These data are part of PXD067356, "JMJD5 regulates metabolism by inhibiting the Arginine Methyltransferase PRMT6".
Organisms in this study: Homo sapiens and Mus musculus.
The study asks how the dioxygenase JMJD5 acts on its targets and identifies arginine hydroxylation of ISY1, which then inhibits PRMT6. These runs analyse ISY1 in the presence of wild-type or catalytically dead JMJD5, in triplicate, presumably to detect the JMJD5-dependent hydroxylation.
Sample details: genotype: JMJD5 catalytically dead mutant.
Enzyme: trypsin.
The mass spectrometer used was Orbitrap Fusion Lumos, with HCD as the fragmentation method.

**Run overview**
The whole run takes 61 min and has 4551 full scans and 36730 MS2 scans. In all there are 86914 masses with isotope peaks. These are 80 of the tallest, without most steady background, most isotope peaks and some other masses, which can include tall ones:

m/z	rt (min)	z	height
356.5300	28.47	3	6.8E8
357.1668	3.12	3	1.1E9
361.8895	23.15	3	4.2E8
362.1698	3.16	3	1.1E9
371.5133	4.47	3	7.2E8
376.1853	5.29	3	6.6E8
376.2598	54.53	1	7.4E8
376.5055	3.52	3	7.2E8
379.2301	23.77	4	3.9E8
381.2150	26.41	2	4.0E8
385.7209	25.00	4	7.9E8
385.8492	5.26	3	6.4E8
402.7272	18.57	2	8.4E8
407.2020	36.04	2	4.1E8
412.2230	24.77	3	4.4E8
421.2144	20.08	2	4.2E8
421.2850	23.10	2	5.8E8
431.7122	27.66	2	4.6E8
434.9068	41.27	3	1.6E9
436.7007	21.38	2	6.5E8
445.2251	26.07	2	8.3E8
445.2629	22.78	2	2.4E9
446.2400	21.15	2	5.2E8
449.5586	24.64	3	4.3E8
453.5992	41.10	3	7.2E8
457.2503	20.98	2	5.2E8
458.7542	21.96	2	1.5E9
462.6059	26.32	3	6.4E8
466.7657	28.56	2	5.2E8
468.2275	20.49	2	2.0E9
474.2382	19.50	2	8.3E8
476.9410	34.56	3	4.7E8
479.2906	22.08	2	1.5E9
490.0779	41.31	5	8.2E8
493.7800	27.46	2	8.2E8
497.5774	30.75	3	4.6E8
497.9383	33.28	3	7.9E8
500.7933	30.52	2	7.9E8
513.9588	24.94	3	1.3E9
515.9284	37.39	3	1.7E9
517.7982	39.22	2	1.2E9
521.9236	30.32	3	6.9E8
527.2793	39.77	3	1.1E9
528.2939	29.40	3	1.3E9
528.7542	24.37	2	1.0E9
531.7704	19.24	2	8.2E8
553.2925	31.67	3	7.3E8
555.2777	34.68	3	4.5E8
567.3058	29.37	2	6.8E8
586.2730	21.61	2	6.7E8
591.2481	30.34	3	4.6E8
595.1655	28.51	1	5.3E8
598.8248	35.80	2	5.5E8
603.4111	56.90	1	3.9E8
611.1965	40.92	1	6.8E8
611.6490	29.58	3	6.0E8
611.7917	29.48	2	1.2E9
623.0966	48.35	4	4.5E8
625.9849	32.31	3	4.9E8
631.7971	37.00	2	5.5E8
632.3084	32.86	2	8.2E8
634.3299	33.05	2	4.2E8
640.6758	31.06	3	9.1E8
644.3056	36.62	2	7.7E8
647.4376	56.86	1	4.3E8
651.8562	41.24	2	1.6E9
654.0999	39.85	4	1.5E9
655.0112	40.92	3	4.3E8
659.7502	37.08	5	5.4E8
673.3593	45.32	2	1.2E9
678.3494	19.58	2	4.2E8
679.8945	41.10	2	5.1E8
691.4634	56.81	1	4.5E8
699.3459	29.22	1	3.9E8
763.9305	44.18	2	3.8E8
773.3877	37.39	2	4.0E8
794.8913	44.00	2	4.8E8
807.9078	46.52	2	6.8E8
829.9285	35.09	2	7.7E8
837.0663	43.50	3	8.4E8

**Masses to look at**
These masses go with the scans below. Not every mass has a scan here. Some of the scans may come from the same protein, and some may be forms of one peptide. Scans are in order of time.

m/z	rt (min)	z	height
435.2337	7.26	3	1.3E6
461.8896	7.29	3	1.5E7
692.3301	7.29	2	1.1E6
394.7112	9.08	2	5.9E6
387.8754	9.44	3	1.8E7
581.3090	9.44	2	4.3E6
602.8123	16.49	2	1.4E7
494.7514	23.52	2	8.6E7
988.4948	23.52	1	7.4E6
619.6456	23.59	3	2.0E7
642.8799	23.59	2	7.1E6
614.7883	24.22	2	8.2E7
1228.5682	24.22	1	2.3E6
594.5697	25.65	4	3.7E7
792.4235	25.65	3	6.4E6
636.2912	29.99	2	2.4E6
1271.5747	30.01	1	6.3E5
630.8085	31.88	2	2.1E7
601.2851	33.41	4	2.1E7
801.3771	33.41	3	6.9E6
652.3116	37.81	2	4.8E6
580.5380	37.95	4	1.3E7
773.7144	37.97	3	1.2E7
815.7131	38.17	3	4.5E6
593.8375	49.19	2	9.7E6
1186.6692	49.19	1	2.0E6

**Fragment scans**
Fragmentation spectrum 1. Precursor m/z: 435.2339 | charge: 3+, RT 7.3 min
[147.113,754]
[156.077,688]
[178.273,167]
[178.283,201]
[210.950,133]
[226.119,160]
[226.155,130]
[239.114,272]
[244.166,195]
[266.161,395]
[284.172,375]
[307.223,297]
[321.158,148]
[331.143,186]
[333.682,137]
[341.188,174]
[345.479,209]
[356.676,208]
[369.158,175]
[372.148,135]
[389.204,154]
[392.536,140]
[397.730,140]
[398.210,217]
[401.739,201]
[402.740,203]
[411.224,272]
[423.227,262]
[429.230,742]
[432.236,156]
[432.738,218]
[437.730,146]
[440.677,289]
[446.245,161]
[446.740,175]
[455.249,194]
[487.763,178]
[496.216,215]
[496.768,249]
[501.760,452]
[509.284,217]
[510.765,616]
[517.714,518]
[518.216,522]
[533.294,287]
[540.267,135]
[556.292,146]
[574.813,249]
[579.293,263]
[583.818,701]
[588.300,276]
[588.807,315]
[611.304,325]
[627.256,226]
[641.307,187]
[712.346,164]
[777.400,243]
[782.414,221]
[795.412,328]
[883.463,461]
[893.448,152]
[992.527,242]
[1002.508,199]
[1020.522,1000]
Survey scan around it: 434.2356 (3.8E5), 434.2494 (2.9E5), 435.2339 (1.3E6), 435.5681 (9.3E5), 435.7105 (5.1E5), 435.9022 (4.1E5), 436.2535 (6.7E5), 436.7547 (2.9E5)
Peak labels: y1 +K 147.113, y2 +H 284.172, y4 +PQ 509.284, y9++ 533.294, y10++ +T 583.818, b2 +HT 239.114, b7 795.412, b7++ 398.210, b8++ +P 446.740, b9 +Q 1020.522, b9++ 510.765, b10++ +H 579.293, y2-H2O 266.161, y10-H2O++ 574.813, b7-H2O 777.400, b7-H2O++ 389.204, b8-H2O++ 437.730, b9-H2O 1002.508, b9-H2O++ 501.760, a9 992.527, prec-H2O+++ 429.230, int(PQ) 226.119
Best candidate: HTARELSPQHK (secure)
Source protein: Leucine zipper protein 1 (LUZP1, Q86V48)

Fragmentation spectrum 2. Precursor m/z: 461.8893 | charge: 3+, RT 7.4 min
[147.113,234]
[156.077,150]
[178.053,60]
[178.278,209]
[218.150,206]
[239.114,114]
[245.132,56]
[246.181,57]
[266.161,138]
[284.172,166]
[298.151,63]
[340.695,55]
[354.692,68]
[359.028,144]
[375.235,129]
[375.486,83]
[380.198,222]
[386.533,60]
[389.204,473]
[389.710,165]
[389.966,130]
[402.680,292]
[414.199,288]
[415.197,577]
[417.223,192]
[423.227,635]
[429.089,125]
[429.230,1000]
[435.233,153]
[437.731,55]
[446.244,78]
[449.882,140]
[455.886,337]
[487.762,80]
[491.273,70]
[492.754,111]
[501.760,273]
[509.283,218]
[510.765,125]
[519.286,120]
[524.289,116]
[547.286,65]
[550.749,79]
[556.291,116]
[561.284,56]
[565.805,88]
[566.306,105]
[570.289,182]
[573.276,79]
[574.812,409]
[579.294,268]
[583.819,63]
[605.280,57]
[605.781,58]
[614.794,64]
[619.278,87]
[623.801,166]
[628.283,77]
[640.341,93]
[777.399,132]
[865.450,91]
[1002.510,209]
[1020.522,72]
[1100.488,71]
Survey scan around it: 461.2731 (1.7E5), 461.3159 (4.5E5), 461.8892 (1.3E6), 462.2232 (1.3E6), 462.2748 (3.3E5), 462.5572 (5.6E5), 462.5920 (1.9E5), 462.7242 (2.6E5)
Against scan 1, this peptide measures about 79.97 Da heavier. Recurring here: scan 1's b2, y1, y2 and y4. Shifted by that mass, divided by the ion's charge: scan 1's b9 to 1100.488, b9++ to 550.749, b10++ to 619.278, y9++ to 573.276, y10++ to 623.801.
Peak labels: y1 +K 147.113, y2 +H 284.172, y4 +PQ 509.283, y9++ 573.276, y10++ +T 623.801, b2 +HT 239.114, b5++ +ARE 298.151, b6++ +L 354.692, b9 +S(+79.97)PQ 1100.488, b9++ 550.749, b10++ +H 619.278, y2-H2O 266.161, y4-H2O 491.273, y9-H3PO4++ 524.289, y10-H3PO4++ 574.812, y10-H2O++ 614.794, b7-H3PO4 777.399, b7-H3PO4++ 389.204, b8-H3PO4++ 437.731, b9-H3PO4 1002.510, b9-H3PO4++ 501.760, b10-H3PO4++ 570.289, prec-H3PO4+++ 429.230, prec-H2O+++ 455.886
Best candidate: HTARELS(+79.97)PQHK (secure)
Source protein: Leucine zipper protein 1 (LUZP1, Q86V48)

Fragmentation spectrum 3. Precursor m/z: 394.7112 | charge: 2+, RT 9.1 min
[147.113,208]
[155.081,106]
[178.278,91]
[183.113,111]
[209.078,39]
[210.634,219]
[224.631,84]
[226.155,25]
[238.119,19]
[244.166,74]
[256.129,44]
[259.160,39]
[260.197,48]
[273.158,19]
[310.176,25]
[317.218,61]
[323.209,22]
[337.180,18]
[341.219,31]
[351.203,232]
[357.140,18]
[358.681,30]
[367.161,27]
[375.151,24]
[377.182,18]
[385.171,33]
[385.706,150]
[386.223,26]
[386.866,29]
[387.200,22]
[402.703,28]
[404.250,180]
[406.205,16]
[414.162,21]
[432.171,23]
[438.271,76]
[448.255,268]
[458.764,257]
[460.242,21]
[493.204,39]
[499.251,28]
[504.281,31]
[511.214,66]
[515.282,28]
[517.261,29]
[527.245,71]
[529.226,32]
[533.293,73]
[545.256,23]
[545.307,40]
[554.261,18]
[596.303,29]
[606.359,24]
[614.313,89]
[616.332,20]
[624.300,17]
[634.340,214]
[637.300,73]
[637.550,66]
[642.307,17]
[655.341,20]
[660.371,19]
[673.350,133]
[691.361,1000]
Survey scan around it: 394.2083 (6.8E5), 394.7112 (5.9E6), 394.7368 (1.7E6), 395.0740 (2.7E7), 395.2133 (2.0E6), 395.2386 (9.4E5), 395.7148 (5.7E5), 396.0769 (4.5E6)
Peak labels: y1 +K 147.113, y2 +L 260.197, y3 +G 317.218, y4 +S 404.250, y5 +E 533.293, y6 +T 634.340, y7 +G 691.361, b2 +PG 155.081, b3 +T 256.129, b4 +E 385.171, b6 +SG 529.226, b7 +L 642.307, y5-H2O 515.282, y6-H2O 616.332, y7-H2O 673.350, y7-H2O++ 337.180, b3-H2O 238.119, b4-H2O 367.161, b6-H2O 511.214, b7-H2O 624.300, a7 614.313, prec-H2O++ 385.706, int(GTES) 375.151
Best candidate: PGTESGLK (secure)
Source protein: Leucine zipper protein 1 (LUZP1, Q86V48)

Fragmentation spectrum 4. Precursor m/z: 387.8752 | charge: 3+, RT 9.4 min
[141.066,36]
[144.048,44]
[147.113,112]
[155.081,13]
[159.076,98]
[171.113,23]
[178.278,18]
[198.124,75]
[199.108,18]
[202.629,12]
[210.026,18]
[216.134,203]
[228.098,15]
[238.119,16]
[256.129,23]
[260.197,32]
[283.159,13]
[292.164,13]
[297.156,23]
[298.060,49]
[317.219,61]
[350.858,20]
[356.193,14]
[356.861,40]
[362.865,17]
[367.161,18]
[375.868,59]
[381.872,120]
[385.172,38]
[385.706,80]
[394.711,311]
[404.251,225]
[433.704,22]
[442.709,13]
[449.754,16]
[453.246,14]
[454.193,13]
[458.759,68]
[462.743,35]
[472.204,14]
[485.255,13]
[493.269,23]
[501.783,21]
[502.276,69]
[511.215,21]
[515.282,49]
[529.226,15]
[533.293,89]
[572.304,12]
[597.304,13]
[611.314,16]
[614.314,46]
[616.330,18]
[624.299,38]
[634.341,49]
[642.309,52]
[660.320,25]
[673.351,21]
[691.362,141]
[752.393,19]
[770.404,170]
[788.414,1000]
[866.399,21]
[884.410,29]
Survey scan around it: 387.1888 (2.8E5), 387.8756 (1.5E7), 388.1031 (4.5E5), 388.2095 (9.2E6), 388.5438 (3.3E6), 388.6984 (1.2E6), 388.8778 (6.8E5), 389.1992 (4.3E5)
Against scan 3, the neutral mass is about 373.20 Da heavier. Recurring here: that scan's y1, y2, y3, y4, y5, y6 and y7.
Peak labels: y1 +K 147.113, y2 +L 260.197, y3 +G 317.219, y4 +S 404.251, y4++ 202.629, y5 +E 533.293, y6 +T 634.341, y7 +G 691.362, y8 +P 788.414, y8++ 394.711, y9++ +K 458.759, y10++ +S 502.276, b2 +GT 159.076, y5-H2O 515.282, y6-H2O 616.330, y7-H2O 673.351, y8-H2O 770.404, y8-H2O++ 385.706, y9-H2O++ 449.754, y10-H2O++ 493.269, b2-H2O 141.066, b3-H2O 228.098, b4-H2O 356.193, b5-H2O 453.246, b6-NH3++ 256.129, b7-H2O 611.314, b10-H2O 884.410, b10-H2O++ 442.709, prec-H2O+++ 381.872, int(PG) 155.081, int(GL) 171.113, int(SK-H2O) 198.124, int(SK) 216.134, int(PGTE) 385.172, int(PGTES) 472.204, int(PGTESG) 529.226
Best candidate: GTSKPGTESGLK (secure)
Source protein: Leucine zipper protein 1 (LUZP1, Q86V48)

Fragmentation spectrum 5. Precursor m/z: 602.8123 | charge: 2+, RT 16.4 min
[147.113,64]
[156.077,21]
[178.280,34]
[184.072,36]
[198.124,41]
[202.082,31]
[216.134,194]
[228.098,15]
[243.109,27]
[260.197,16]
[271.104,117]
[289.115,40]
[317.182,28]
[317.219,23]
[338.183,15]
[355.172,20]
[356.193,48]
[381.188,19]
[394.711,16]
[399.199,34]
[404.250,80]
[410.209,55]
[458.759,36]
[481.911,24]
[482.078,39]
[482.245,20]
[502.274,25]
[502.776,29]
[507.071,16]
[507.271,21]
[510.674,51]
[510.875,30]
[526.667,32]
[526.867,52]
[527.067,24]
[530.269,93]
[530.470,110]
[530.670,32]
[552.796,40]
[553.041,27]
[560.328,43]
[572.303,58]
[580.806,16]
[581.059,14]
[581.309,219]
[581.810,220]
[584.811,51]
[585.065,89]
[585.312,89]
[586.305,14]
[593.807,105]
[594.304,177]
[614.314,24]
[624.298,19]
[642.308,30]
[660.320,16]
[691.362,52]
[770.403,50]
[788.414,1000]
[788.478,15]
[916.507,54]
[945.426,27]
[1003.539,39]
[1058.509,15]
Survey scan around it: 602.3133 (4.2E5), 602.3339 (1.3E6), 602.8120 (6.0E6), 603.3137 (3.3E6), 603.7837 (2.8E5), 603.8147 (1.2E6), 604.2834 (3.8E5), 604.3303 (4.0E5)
Compared with scan 4, this peptide measures about 43.01 Da heavier. Shared peaks include that scan's y2, y3, y4, y7, y8, y8++, y9++ and y10++. Moved by the same mass: that scan's b2 to 202.082.
Peak labels: y1 +K 147.113, y2 +L 260.197, y3 +G 317.219, y4 +S 404.250, y7 +GTE 691.362, y8 +P 788.414, y8++ 394.711, y9 +K 916.507, y9++ 458.759, y10 +S 1003.539, y10++ 502.274, y11++ +T 552.796, b2 +(+43.01)-GT 202.082, b3 +S 289.115, b10 945.426, b11 +L 1058.509, y8-H2O 770.403, b2-H2O 184.072, b3-H2O 271.104, b4-H2O 399.199, prec-H2O++ 593.807, prec-NH3++ 594.304, int(SK-H2O) 198.124, int(SK) 216.134, int(TSK) 317.182, y10++ isotope 502.776
Best candidate: (+43.01)-GTSKPGTESGLK (probable)
Source protein: Leucine zipper protein 1 (LUZP1, Q86V48)

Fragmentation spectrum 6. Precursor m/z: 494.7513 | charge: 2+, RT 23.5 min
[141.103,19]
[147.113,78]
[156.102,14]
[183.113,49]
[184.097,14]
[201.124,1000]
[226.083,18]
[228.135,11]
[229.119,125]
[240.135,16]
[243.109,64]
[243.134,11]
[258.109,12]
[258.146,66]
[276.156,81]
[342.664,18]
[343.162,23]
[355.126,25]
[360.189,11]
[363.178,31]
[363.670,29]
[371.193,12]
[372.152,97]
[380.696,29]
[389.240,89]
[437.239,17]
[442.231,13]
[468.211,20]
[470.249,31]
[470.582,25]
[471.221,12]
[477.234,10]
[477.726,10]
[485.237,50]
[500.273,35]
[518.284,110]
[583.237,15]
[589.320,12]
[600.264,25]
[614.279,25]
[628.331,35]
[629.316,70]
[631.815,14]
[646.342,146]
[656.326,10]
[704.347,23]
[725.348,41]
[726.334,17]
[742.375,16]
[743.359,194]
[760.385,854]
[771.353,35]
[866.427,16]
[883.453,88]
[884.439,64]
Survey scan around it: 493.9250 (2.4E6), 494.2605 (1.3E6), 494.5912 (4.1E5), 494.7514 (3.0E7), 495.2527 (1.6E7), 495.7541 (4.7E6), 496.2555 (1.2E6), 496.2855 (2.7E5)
Peak labels: y1 +K 147.113, y2 +E 276.156, y3 +I 389.240, y4 +E 518.284, y5 +Q 646.342, y6 +N 760.385, y6++ 380.696, y7++ +L 437.239, b2 +DL 229.119, b3 +N 343.162, b4 +Q 471.221, b5 +E 600.264, y2-H2O 258.146, y4-H2O 500.273, y5-H2O 628.331, y5-NH3 629.316, y6-H2O 742.375, y6-NH3 743.359, b5-NH3 583.237, a2 201.124, int(LN) 228.135, int(NQ) 243.109, int(EI) 243.134, int(QE) 258.109, int(QEI) 371.193, int(NQE) 372.152, int(LNQE) 485.237
Best candidate: DLNQEIEK (secure)
Source protein: Leucine zipper protein 1 (LUZP1, Q86V48)

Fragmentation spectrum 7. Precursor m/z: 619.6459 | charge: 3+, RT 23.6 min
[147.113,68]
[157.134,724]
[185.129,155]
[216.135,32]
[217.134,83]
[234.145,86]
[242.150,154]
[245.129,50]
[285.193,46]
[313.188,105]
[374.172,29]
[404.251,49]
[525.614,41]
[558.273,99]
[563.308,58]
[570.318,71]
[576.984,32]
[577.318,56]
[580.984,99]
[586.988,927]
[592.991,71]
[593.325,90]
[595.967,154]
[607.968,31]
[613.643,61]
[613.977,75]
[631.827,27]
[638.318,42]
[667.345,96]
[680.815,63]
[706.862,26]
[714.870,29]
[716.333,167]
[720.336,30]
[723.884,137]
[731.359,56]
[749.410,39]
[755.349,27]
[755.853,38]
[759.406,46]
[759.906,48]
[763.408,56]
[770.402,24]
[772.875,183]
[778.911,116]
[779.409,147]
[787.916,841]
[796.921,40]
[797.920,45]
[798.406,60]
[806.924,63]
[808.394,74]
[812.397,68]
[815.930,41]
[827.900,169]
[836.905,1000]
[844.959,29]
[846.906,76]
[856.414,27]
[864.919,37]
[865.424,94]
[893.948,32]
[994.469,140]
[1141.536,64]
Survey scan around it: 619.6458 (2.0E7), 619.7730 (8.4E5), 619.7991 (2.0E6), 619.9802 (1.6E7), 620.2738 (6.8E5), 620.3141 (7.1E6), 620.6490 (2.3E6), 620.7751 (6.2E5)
Peak labels: y1 +K 147.113, y2 +S 234.145, y4 +GL 404.251, y12++ 680.815, y13++ +A 716.333, y14++ +L 772.875, y15++ +A 808.394, y16++ +G 836.905, y16+++ 558.273, y17+++ +I 595.967, b2 +AI 185.129, b3 +G 242.150, b4 +A 313.188, b15++ 755.853, b16++ +L 812.397, y2-H2O 216.135, y12-H3PO4++ 631.827, y13-H3PO4++ 667.345, y14-H3PO4++ 723.884, y15-H3PO4++ 759.406, y16-H3PO4++ 787.916, y16-H2O++ 827.900, b12-H3PO4++ 570.318, b15-H3PO4++ 706.862, b16-H3PO4++ 763.408, b17-H3PO4++ 806.924, b17-H2O++ 846.906, a2 157.134, a4 285.193, prec-H3PO4+++ 586.988, prec-H2O+++ 613.643, prec-H2O+++ isotope 613.977, y15-H3PO4++ isotope 759.906
Best candidate: AIGALAS(+79.97)SRRSSSEGLSK (outside chance) / AIGALASSRRSS(+79.97)SEGLSK (outside chance) / AIGALASSRRS(+79.97)SSEGLSK (outside chance) / AIGALASS(+79.97)RRSSSEGLSK (outside chance)
Source protein: Leucine zipper protein 1 (LUZP1, Q86V48)

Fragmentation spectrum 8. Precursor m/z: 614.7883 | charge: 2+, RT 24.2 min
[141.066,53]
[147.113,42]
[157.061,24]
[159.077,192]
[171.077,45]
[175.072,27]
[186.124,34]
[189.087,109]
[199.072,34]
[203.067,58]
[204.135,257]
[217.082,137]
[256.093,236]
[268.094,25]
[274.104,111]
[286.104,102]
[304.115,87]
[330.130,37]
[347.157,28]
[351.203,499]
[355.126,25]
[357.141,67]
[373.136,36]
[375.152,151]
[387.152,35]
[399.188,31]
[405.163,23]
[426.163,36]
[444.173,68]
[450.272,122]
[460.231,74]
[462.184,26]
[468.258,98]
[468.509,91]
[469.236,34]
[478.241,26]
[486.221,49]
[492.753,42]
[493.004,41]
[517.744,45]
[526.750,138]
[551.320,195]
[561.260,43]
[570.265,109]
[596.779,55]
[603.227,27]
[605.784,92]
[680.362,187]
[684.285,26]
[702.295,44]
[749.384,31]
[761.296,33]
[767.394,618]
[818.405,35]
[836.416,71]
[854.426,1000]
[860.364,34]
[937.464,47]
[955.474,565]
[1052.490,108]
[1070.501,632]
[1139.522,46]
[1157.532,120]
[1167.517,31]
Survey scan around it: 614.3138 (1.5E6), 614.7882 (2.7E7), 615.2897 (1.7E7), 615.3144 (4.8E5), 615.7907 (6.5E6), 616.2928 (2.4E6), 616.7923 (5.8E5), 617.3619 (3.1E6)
Peak labels: y1 +K 147.113, y2 +G 204.135, y3 +F 351.203, y4 +V 450.272, y5 +T 551.320, y6 +E 680.362, y7 +S 767.394, y8 +S 854.426, y9 +T 955.474, y9++ 478.241, y10 +D 1070.501, y11 +S 1157.532, b2 +AS 159.077, b3 +D 274.104, b4 +T 375.152, b5 +S 462.184, y2-H2O 186.124, y7-H2O 749.384, y8-H2O 836.416, y9-H2O 937.464, y9-H2O++ 469.236, y10-H2O 1052.490, y10-H2O++ 526.750, y11-H2O 1139.522, y11-H2O++ 570.265, b2-H2O 141.066, b3-H2O 256.093, b4-H2O 357.141, b5-H2O 444.173, b8-H2O 761.296, b9-H2O 860.364, a4 347.157, prec-H2O++ 605.784, int(SS-H2O) 157.061, int(TS-H2O) 171.077, int(SS) 175.072, int(TS) 189.087, int(DT-H2O) 199.072, int(SD) 203.067, int(DT) 217.082, int(SDT-H2O) 286.104, int(SDT) 304.115, int(TSSE) 405.163
Best candidate: ASDTSSETVFGK (secure)
Source protein: Leucine zipper protein 1 (LUZP1, Q86V48)

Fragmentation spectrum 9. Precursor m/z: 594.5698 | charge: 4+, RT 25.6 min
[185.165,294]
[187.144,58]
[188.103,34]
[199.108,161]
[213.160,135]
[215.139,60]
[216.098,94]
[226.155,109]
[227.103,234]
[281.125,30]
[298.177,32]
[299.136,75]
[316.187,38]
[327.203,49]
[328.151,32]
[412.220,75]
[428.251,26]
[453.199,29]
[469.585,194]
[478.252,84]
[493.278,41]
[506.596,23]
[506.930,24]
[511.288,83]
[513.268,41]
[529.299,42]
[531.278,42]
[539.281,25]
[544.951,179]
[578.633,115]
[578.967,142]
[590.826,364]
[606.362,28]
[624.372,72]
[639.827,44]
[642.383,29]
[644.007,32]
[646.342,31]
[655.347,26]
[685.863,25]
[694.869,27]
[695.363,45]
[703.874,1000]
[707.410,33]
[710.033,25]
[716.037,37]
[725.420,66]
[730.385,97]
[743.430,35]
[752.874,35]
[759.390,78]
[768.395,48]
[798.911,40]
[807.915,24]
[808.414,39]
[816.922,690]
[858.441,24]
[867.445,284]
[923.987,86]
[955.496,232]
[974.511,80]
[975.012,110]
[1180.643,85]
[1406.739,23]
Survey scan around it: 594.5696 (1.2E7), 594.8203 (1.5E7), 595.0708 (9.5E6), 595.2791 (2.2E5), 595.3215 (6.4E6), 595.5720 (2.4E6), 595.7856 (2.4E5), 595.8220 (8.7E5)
Peak labels: y6 730.385, y7 +Q 858.441, y8 +P 955.496, y8++ 478.252, y10 +PK 1180.643, y10++ 590.826, y11++ +E 655.347, y12 +P 1406.739, y12++ 703.874, y12+++ 469.585, y13++ +E 768.395, y14++ +P 816.922, y14+++ 544.951, y15++ +T 867.445, y15+++ 578.633, y16++ +I 923.987, y17++ +T 974.511, b2 +LV 213.160, b3 +N 327.203, b4 +T 428.251, b5 +T 529.299, b6 +I 642.383, b7 +T 743.430, y11-H2O++ 646.342, y12-H2O++ 694.869, y12-NH3++ 695.363, y13-H2O++ 759.390, y14-H2O++ 807.915, y14-NH3++ 808.414, b5-H2O 511.288, b6-H2O 624.372, b7-H2O 725.420, a2 185.165, int(TI-CO) 187.144, int(NT-CO) 188.103, int(TP) 199.108, int(TI) 215.139, int(NT) 216.098, int(PK) 226.155, int(PE) 227.103, int(PNS-H2O) 281.125, int(TTI-H2O) 298.177, int(PNS) 299.136, int(TTI) 316.187, int(TPE) 328.151, int(PEPE) 453.199, y15+++ isotope 578.967, y17++ isotope 975.012
Best candidate: LVNTTITPEPEPKPQPNSREK (secure)
Source protein: Leucine zipper protein 1 (LUZP1, Q86V48)

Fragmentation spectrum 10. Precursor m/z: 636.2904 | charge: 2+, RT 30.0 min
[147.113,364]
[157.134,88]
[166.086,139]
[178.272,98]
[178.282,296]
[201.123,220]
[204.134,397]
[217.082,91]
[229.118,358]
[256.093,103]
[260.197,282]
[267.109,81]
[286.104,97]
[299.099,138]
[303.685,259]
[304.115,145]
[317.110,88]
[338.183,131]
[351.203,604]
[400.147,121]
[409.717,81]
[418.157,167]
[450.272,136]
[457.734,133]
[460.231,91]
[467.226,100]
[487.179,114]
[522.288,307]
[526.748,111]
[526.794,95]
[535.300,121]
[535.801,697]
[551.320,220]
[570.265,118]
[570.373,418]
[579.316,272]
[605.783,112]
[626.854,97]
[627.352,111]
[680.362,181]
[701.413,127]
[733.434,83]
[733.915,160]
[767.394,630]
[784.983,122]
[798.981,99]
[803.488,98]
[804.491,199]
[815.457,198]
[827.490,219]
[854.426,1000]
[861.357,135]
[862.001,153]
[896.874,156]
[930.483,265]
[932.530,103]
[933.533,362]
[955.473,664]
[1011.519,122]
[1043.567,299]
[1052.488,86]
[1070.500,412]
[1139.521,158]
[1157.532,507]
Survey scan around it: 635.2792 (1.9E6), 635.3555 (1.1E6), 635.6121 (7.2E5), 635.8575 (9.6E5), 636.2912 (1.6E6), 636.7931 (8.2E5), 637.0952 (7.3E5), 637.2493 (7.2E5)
Compared with scan 8, the neutral mass is about 43.00 Da heavier. Shared peaks include that scan's y4, y5, y6, y7, y8, y9, y10 and y11. Moved by the same mass: scan 8's b3 to 317.110, b4 to 418.157.
Peak labels: y1 +K 147.113, y2 +G 204.134, y3 +F 351.203, y4 +V 450.272, y5 +T 551.320, y6 +E 680.362, y7 +S 767.394, y8 +S 854.426, y9 +T 955.473, y10 +D 1070.500, y11 +S 1157.532, b3 +(+43.01)-ASD 317.110, b4 +T 418.157, y10-H2O 1052.488, y10-H2O++ 526.748, y11-H2O 1139.521, y11-H2O++ 570.265, b3-H2O 299.099, b4-H2O 400.147, b5-H2O 487.179, int(TV) 201.123, int(DT) 217.082, int(SDT-H2O) 286.104, int(SDT) 304.115
Best candidate: (+43.01)-ASDTSSETVFGK (probable)
Source protein: Leucine zipper protein 1 (LUZP1, Q86V48)

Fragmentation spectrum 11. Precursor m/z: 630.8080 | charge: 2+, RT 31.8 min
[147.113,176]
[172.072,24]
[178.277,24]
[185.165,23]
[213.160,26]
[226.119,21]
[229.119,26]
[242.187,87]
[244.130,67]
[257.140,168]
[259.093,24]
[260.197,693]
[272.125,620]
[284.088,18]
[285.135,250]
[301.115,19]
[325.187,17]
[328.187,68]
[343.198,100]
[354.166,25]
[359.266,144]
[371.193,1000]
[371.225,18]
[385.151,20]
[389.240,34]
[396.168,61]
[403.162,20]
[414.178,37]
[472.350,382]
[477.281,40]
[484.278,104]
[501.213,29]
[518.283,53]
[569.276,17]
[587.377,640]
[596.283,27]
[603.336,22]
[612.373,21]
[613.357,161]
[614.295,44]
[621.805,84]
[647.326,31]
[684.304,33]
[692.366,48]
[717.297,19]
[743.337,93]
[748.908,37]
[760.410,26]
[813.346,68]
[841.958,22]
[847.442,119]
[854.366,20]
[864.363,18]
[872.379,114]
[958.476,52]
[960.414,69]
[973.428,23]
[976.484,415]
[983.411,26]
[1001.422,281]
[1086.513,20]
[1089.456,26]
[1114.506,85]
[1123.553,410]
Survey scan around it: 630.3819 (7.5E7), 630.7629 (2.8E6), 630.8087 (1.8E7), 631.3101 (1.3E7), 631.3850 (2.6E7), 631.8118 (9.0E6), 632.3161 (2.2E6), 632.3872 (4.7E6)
Peak labels: y1 +K 147.113, y2 +L 260.197, y3 +E 389.240, y4 +E 518.283, y5 +E 647.326, y6 +L 760.410, y7 +S 847.442, y8 +E 976.484, y9 +F 1123.553, b2 +HF 285.135, b3 +E 414.178, b4 +S 501.213, b5 +L 614.295, b6 +E 743.337, b7 +E 872.379, b8 +E 1001.422, b9 +L 1114.506, y2-H2O 242.187, y8-H2O 958.476, b3-H2O 396.168, b5-H2O 596.283, b7-H2O 854.366, b8-H2O 983.411, a2 257.140, a8 973.428, a9 1086.513, prec-H2O++ 621.805, int(EE) 259.093
Best candidate: HFESLEEELK (secure)
Source protein: Leucine zipper protein 1 (LUZP1, Q86V48)

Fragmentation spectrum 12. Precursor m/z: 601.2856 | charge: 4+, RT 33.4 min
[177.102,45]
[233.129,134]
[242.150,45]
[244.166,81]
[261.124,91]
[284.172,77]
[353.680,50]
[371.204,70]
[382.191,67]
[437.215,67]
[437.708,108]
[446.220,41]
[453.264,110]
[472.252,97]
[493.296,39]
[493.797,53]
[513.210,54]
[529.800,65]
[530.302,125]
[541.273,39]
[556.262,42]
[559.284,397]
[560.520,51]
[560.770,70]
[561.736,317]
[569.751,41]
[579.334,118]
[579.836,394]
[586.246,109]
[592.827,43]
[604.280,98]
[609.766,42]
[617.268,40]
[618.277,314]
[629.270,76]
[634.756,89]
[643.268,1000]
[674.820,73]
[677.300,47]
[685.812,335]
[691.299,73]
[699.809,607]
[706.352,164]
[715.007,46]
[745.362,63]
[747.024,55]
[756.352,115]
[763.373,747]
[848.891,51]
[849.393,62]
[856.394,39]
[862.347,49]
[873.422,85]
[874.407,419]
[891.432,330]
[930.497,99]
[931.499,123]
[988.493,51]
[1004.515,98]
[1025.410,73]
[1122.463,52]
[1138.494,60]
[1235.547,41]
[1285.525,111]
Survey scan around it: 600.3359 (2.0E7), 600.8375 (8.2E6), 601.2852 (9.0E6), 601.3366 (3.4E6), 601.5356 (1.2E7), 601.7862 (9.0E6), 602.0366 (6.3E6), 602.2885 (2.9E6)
Peak labels: y2 +HK 284.172, y3 +S 371.204, y4 +T 472.252, y5 +S 559.284, y6 +F 706.352, y6++ 353.680, y7 +G 763.373, y7++ 382.191, y8 +Q 891.432, y8++ 446.220, y9 +L 1004.515, y19+++ 747.024, y19++++ 560.520, b2 +YP 261.124, b9++ 586.246, b10 +N 1285.525, b10++ 643.268, b11++ +I 699.809, b12++ +L 756.352, b14++ +QG 848.891, y3-H2O++ 177.102, y5-H2O 541.273, y7-H2O 745.362, y8-H2O 873.422, y8-NH3 874.407, y8-H2O++ 437.215, y8-NH3++ 437.708, b8-NH3 1025.410, b8-NH3++ 513.210, b10-NH3++ 634.756, b11-NH3++ 691.299, a2 233.129, int(LQ) 242.150, y19++++ isotope 560.770, b14++ isotope 849.393
Best candidate: YPYSC(+57.02)RSQENILQGFSTSHK (secure)
Source protein: Leucine zipper protein 1 (LUZP1, Q86V48)

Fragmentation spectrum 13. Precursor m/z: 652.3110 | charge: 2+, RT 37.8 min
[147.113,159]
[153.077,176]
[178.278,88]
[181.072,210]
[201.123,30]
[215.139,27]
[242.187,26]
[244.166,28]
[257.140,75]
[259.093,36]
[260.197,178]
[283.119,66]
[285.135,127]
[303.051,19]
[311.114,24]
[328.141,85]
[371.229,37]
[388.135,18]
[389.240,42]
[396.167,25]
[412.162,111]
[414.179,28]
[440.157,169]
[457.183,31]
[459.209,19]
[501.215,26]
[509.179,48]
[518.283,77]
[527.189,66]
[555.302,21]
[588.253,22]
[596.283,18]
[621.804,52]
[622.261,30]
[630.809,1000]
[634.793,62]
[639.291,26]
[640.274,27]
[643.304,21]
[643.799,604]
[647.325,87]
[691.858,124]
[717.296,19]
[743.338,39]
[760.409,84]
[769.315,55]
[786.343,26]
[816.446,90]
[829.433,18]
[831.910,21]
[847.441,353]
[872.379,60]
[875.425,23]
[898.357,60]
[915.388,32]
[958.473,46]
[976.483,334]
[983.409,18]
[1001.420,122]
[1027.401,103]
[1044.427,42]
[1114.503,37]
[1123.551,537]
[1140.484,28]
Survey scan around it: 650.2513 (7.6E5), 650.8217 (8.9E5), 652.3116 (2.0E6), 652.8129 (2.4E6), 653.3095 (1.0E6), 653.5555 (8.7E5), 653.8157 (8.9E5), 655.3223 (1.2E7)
Against scan 11, this peptide measures about 43.01 Da heavier. The peaks in common include that scan's y2, y3, y4, y5, y6, y7, y8 and y9. Shifted by that mass: scan 11's b2 to 328.141, b3 to 457.183, b6 to 786.343, b7 to 915.388, b8 to 1044.427.
Peak labels: y1 +K 147.113, y2 +L 260.197, y3 +E 389.240, y4 +E 518.283, y5 +E 647.325, y6 +L 760.409, y7 +S 847.441, y8 +E 976.483, y9 +F 1123.551, b1 +(+43.01)-H 181.072, b2 +F 328.141, b3 +E 457.183, b6 +SLE 786.343, b7 +E 915.388, b8 +E 1044.427, y2-H2O 242.187, y3-H2O 371.229, y7-H2O 829.433, y8-H2O 958.473, b5-H2O 639.291, a1 153.077, prec-H2O++ 643.304, prec-NH3++ 643.799, int(SL) 201.123, int(EE) 259.093, int(EEE) 388.135, int(ESLE) 459.209
Best candidate: (+43.01)-HFESLEEELK (probable)
Source protein: Leucine zipper protein 1 (LUZP1, Q86V48)

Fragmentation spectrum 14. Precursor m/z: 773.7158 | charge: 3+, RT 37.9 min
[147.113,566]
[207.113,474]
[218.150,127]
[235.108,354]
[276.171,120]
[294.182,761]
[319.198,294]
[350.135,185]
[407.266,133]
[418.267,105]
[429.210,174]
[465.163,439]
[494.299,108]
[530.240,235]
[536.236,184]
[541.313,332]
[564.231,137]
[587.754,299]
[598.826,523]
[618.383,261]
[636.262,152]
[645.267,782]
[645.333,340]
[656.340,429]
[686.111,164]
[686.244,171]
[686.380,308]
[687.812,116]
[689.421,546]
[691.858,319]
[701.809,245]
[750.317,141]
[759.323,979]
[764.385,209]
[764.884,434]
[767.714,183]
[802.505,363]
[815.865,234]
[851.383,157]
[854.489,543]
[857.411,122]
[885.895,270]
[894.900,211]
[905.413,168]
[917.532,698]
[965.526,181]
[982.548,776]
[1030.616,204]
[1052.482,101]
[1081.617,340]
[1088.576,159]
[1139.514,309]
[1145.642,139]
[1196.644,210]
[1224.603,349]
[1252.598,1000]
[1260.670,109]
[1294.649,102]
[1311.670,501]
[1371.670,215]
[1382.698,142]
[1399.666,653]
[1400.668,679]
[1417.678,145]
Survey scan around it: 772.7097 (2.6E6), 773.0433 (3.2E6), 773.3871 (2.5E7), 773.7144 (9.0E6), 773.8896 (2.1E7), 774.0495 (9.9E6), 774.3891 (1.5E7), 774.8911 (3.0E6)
Peak labels: y1 +K 147.113, y2 +A 218.150, y3 +T 319.198, y4 +V 418.267, y6 +SL 618.383, y7 +A 689.421, y8 +I 802.505, y9 +D 917.532, y10 +L 1030.616, y11 +D 1145.642, y12 +D 1260.670, b6 645.333, b8 +PD 857.411, b8++ 429.210, b10++ +SD 530.240, b11++ +D 587.754, b12++ +D 645.267, b13++ +L 701.809, b14++ +D 759.323, b15++ +I 815.865, b16++ +A 851.383, b17++ +S 894.900, b12-H2O++ 636.262, b14-H2O++ 750.317, b17-H2O++ 885.895, prec-H2O+++ 767.714
Best candidate: SSGREKPDSDDDLDIASLVTAK (secure)
Source protein: Leucine zipper protein 1 (LUZP1, Q86V48)

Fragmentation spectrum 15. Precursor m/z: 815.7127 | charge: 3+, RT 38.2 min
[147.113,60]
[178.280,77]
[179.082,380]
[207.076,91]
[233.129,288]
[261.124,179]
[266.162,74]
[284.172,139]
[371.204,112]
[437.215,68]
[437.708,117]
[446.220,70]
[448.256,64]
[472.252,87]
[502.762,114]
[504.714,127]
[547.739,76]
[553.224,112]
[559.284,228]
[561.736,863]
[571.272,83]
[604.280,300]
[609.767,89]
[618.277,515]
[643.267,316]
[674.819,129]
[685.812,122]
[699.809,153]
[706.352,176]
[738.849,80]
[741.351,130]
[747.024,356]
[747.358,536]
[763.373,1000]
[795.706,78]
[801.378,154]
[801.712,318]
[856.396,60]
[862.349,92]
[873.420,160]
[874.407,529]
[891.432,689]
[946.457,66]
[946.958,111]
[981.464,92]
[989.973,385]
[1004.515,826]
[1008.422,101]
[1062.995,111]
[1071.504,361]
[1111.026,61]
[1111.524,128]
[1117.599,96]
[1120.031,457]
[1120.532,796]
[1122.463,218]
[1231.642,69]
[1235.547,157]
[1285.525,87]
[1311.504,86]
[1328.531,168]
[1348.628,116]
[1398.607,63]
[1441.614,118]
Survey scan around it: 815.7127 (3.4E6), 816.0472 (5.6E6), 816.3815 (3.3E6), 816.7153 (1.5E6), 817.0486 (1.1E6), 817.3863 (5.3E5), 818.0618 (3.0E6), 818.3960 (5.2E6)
Compared with scan 12, the neutral mass is about 43.00 Da heavier. Shared peaks include scan 12's y4, y5, y6, y7, y8, y8++, y9 and y19+++. Shifted by that mass: scan 12's b10 to 1328.531.
Peak labels: y1 +K 147.113, y2 +H 284.172, y3 +S 371.204, y4 +T 472.252, y5 +S 559.284, y6 +F 706.352, y7 +G 763.373, y8 +Q 891.432, y8++ 446.220, y9 +L 1004.515, y9++ 502.762, y10 +I 1117.599, y11 +N 1231.642, y16++ 946.457, y17++ +S 989.973, y18++ +Y 1071.504, y19++ +P 1120.031, y19+++ 747.024, b1 +(+43.01)-Y 207.076, b10 1328.531, b11 +I 1441.614, y2-H2O 266.162, y8-H2O 873.420, y8-NH3 874.407, y8-H2O++ 437.215, y8-NH3++ 437.708, y17-NH3++ 981.464, y18-NH3++ 1062.995, y19-H2O++ 1111.026, y19-NH3++ 1111.524, b10-NH3 1311.504, a1 179.082, int(PY-CO) 233.129, int(PY) 261.124, y19+++ isotope 747.358, y16++ isotope 946.958, y19++ isotope 1120.532
Best candidate: (+43.01)-YPYSC(+57.02)RSQENILQGFSTSHK (probable)
Source protein: Leucine zipper protein 1 (LUZP1, Q86V48)

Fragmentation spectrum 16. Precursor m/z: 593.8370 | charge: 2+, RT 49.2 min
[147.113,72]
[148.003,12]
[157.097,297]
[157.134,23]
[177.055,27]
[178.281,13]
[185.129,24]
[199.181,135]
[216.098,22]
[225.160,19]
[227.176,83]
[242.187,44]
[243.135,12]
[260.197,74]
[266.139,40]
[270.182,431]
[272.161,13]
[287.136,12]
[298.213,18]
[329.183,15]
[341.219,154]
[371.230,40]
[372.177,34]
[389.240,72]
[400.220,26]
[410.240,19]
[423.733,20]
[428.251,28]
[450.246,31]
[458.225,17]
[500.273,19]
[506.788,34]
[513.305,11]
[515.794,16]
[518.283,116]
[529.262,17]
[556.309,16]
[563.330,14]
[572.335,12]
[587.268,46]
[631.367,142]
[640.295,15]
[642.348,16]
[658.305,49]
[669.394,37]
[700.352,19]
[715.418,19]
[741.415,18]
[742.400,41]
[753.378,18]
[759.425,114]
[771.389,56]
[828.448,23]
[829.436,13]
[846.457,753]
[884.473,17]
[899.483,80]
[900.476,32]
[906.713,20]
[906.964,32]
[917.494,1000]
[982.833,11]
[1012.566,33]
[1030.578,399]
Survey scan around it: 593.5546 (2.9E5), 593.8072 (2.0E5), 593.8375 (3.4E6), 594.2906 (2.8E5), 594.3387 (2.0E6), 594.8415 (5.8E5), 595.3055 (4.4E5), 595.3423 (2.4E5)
Peak labels: y1 +K 147.113, y2 +I 260.197, y3 +E 389.240, y4 +E 518.283, y5 +L 631.367, y6 +Q 759.425, y7 +S 846.457, y7++ 423.733, y8 +A 917.494, y9 +L 1030.578, y9++ 515.794, b1 +(+43.01)-L 157.097, b2 +L 270.182, b3 +A 341.219, b4 +S 428.251, b5 +Q 556.309, b6 +L 669.394, y3-H2O 371.230, y4-H2O 500.273, y6-H2O 741.415, y6-NH3 742.400, y7-H2O 828.448, y7-NH3 829.436, y8-H2O 899.483, y8-NH3 900.476, y8-H2O++ 450.246, y9-H2O 1012.566, y9-H2O++ 506.788, b4-H2O 410.240, a2 242.187, int(LA-CO) 157.134, int(LA) 185.129, int(SQ) 216.098, int(LE) 243.135, int(LAS) 272.161, int(ASQ) 287.136, int(SQL) 329.183, int(LEE) 372.177, int(LASQ) 400.220, int(SQLE) 458.225
Best candidate: (+43.01)-LLASQLEEIK (probable)
Source protein: Leucine zipper protein 1 (LUZP1, Q86V48)

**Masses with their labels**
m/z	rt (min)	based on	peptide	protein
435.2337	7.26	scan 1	HTARELSPQHK	LUZP1
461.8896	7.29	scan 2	HTARELS(+79.97)PQHK	LUZP1
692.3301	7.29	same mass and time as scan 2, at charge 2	HTARELS(+79.97)PQHK	LUZP1
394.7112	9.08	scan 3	PGTESGLK	LUZP1
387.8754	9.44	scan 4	GTSKPGTESGLK	LUZP1
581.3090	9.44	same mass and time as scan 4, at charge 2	GTSKPGTESGLK	LUZP1
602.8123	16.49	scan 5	(+43.01)-GTSKPGTESGLK	LUZP1
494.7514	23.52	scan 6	DLNQEIEK	LUZP1
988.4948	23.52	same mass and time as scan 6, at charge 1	DLNQEIEK	LUZP1
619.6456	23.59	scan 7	AIGALAS(+79.97)SRRSSSEGLSK (site uncertain)	LUZP1
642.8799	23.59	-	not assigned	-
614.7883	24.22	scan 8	ASDTSSETVFGK	LUZP1
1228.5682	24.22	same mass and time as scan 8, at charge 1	ASDTSSETVFGK	LUZP1
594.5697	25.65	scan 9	LVNTTITPEPEPKPQPNSREK	LUZP1
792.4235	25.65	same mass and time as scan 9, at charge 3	LVNTTITPEPEPKPQPNSREK	LUZP1
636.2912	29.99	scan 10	(+43.01)-ASDTSSETVFGK	LUZP1
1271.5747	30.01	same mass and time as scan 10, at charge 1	(+43.01)-ASDTSSETVFGK	LUZP1
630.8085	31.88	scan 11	HFESLEEELK	LUZP1
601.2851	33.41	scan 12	YPYSC(+57.02)RSQENILQGFSTSHK	LUZP1
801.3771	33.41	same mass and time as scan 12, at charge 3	YPYSC(+57.02)RSQENILQGFSTSHK	LUZP1
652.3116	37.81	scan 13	(+43.01)-HFESLEEELK	LUZP1
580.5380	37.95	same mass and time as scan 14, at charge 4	SSGREKPDSDDDLDIASLVTAK	LUZP1
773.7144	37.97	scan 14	SSGREKPDSDDDLDIASLVTAK	LUZP1
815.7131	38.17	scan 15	(+43.01)-YPYSC(+57.02)RSQENILQGFSTSHK	LUZP1
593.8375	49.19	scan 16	(+43.01)-LLASQLEEIK	LUZP1
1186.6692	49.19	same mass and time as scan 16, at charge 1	(+43.01)-LLASQLEEIK	LUZP1

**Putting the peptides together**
- Scans 1, 2, 3, 4, 5, 6, 7, 8, 9, 10, 11, 12, 13, 14, 15 and 16: 11 peptides of Leucine zipper protein 1 (LUZP1, Q86V48). These scans cover residues 290-297, 304-313, 335-344, 388-398, 490-501, 530-541, 563-580, 605-624 and 651-693 of its 1076 residues.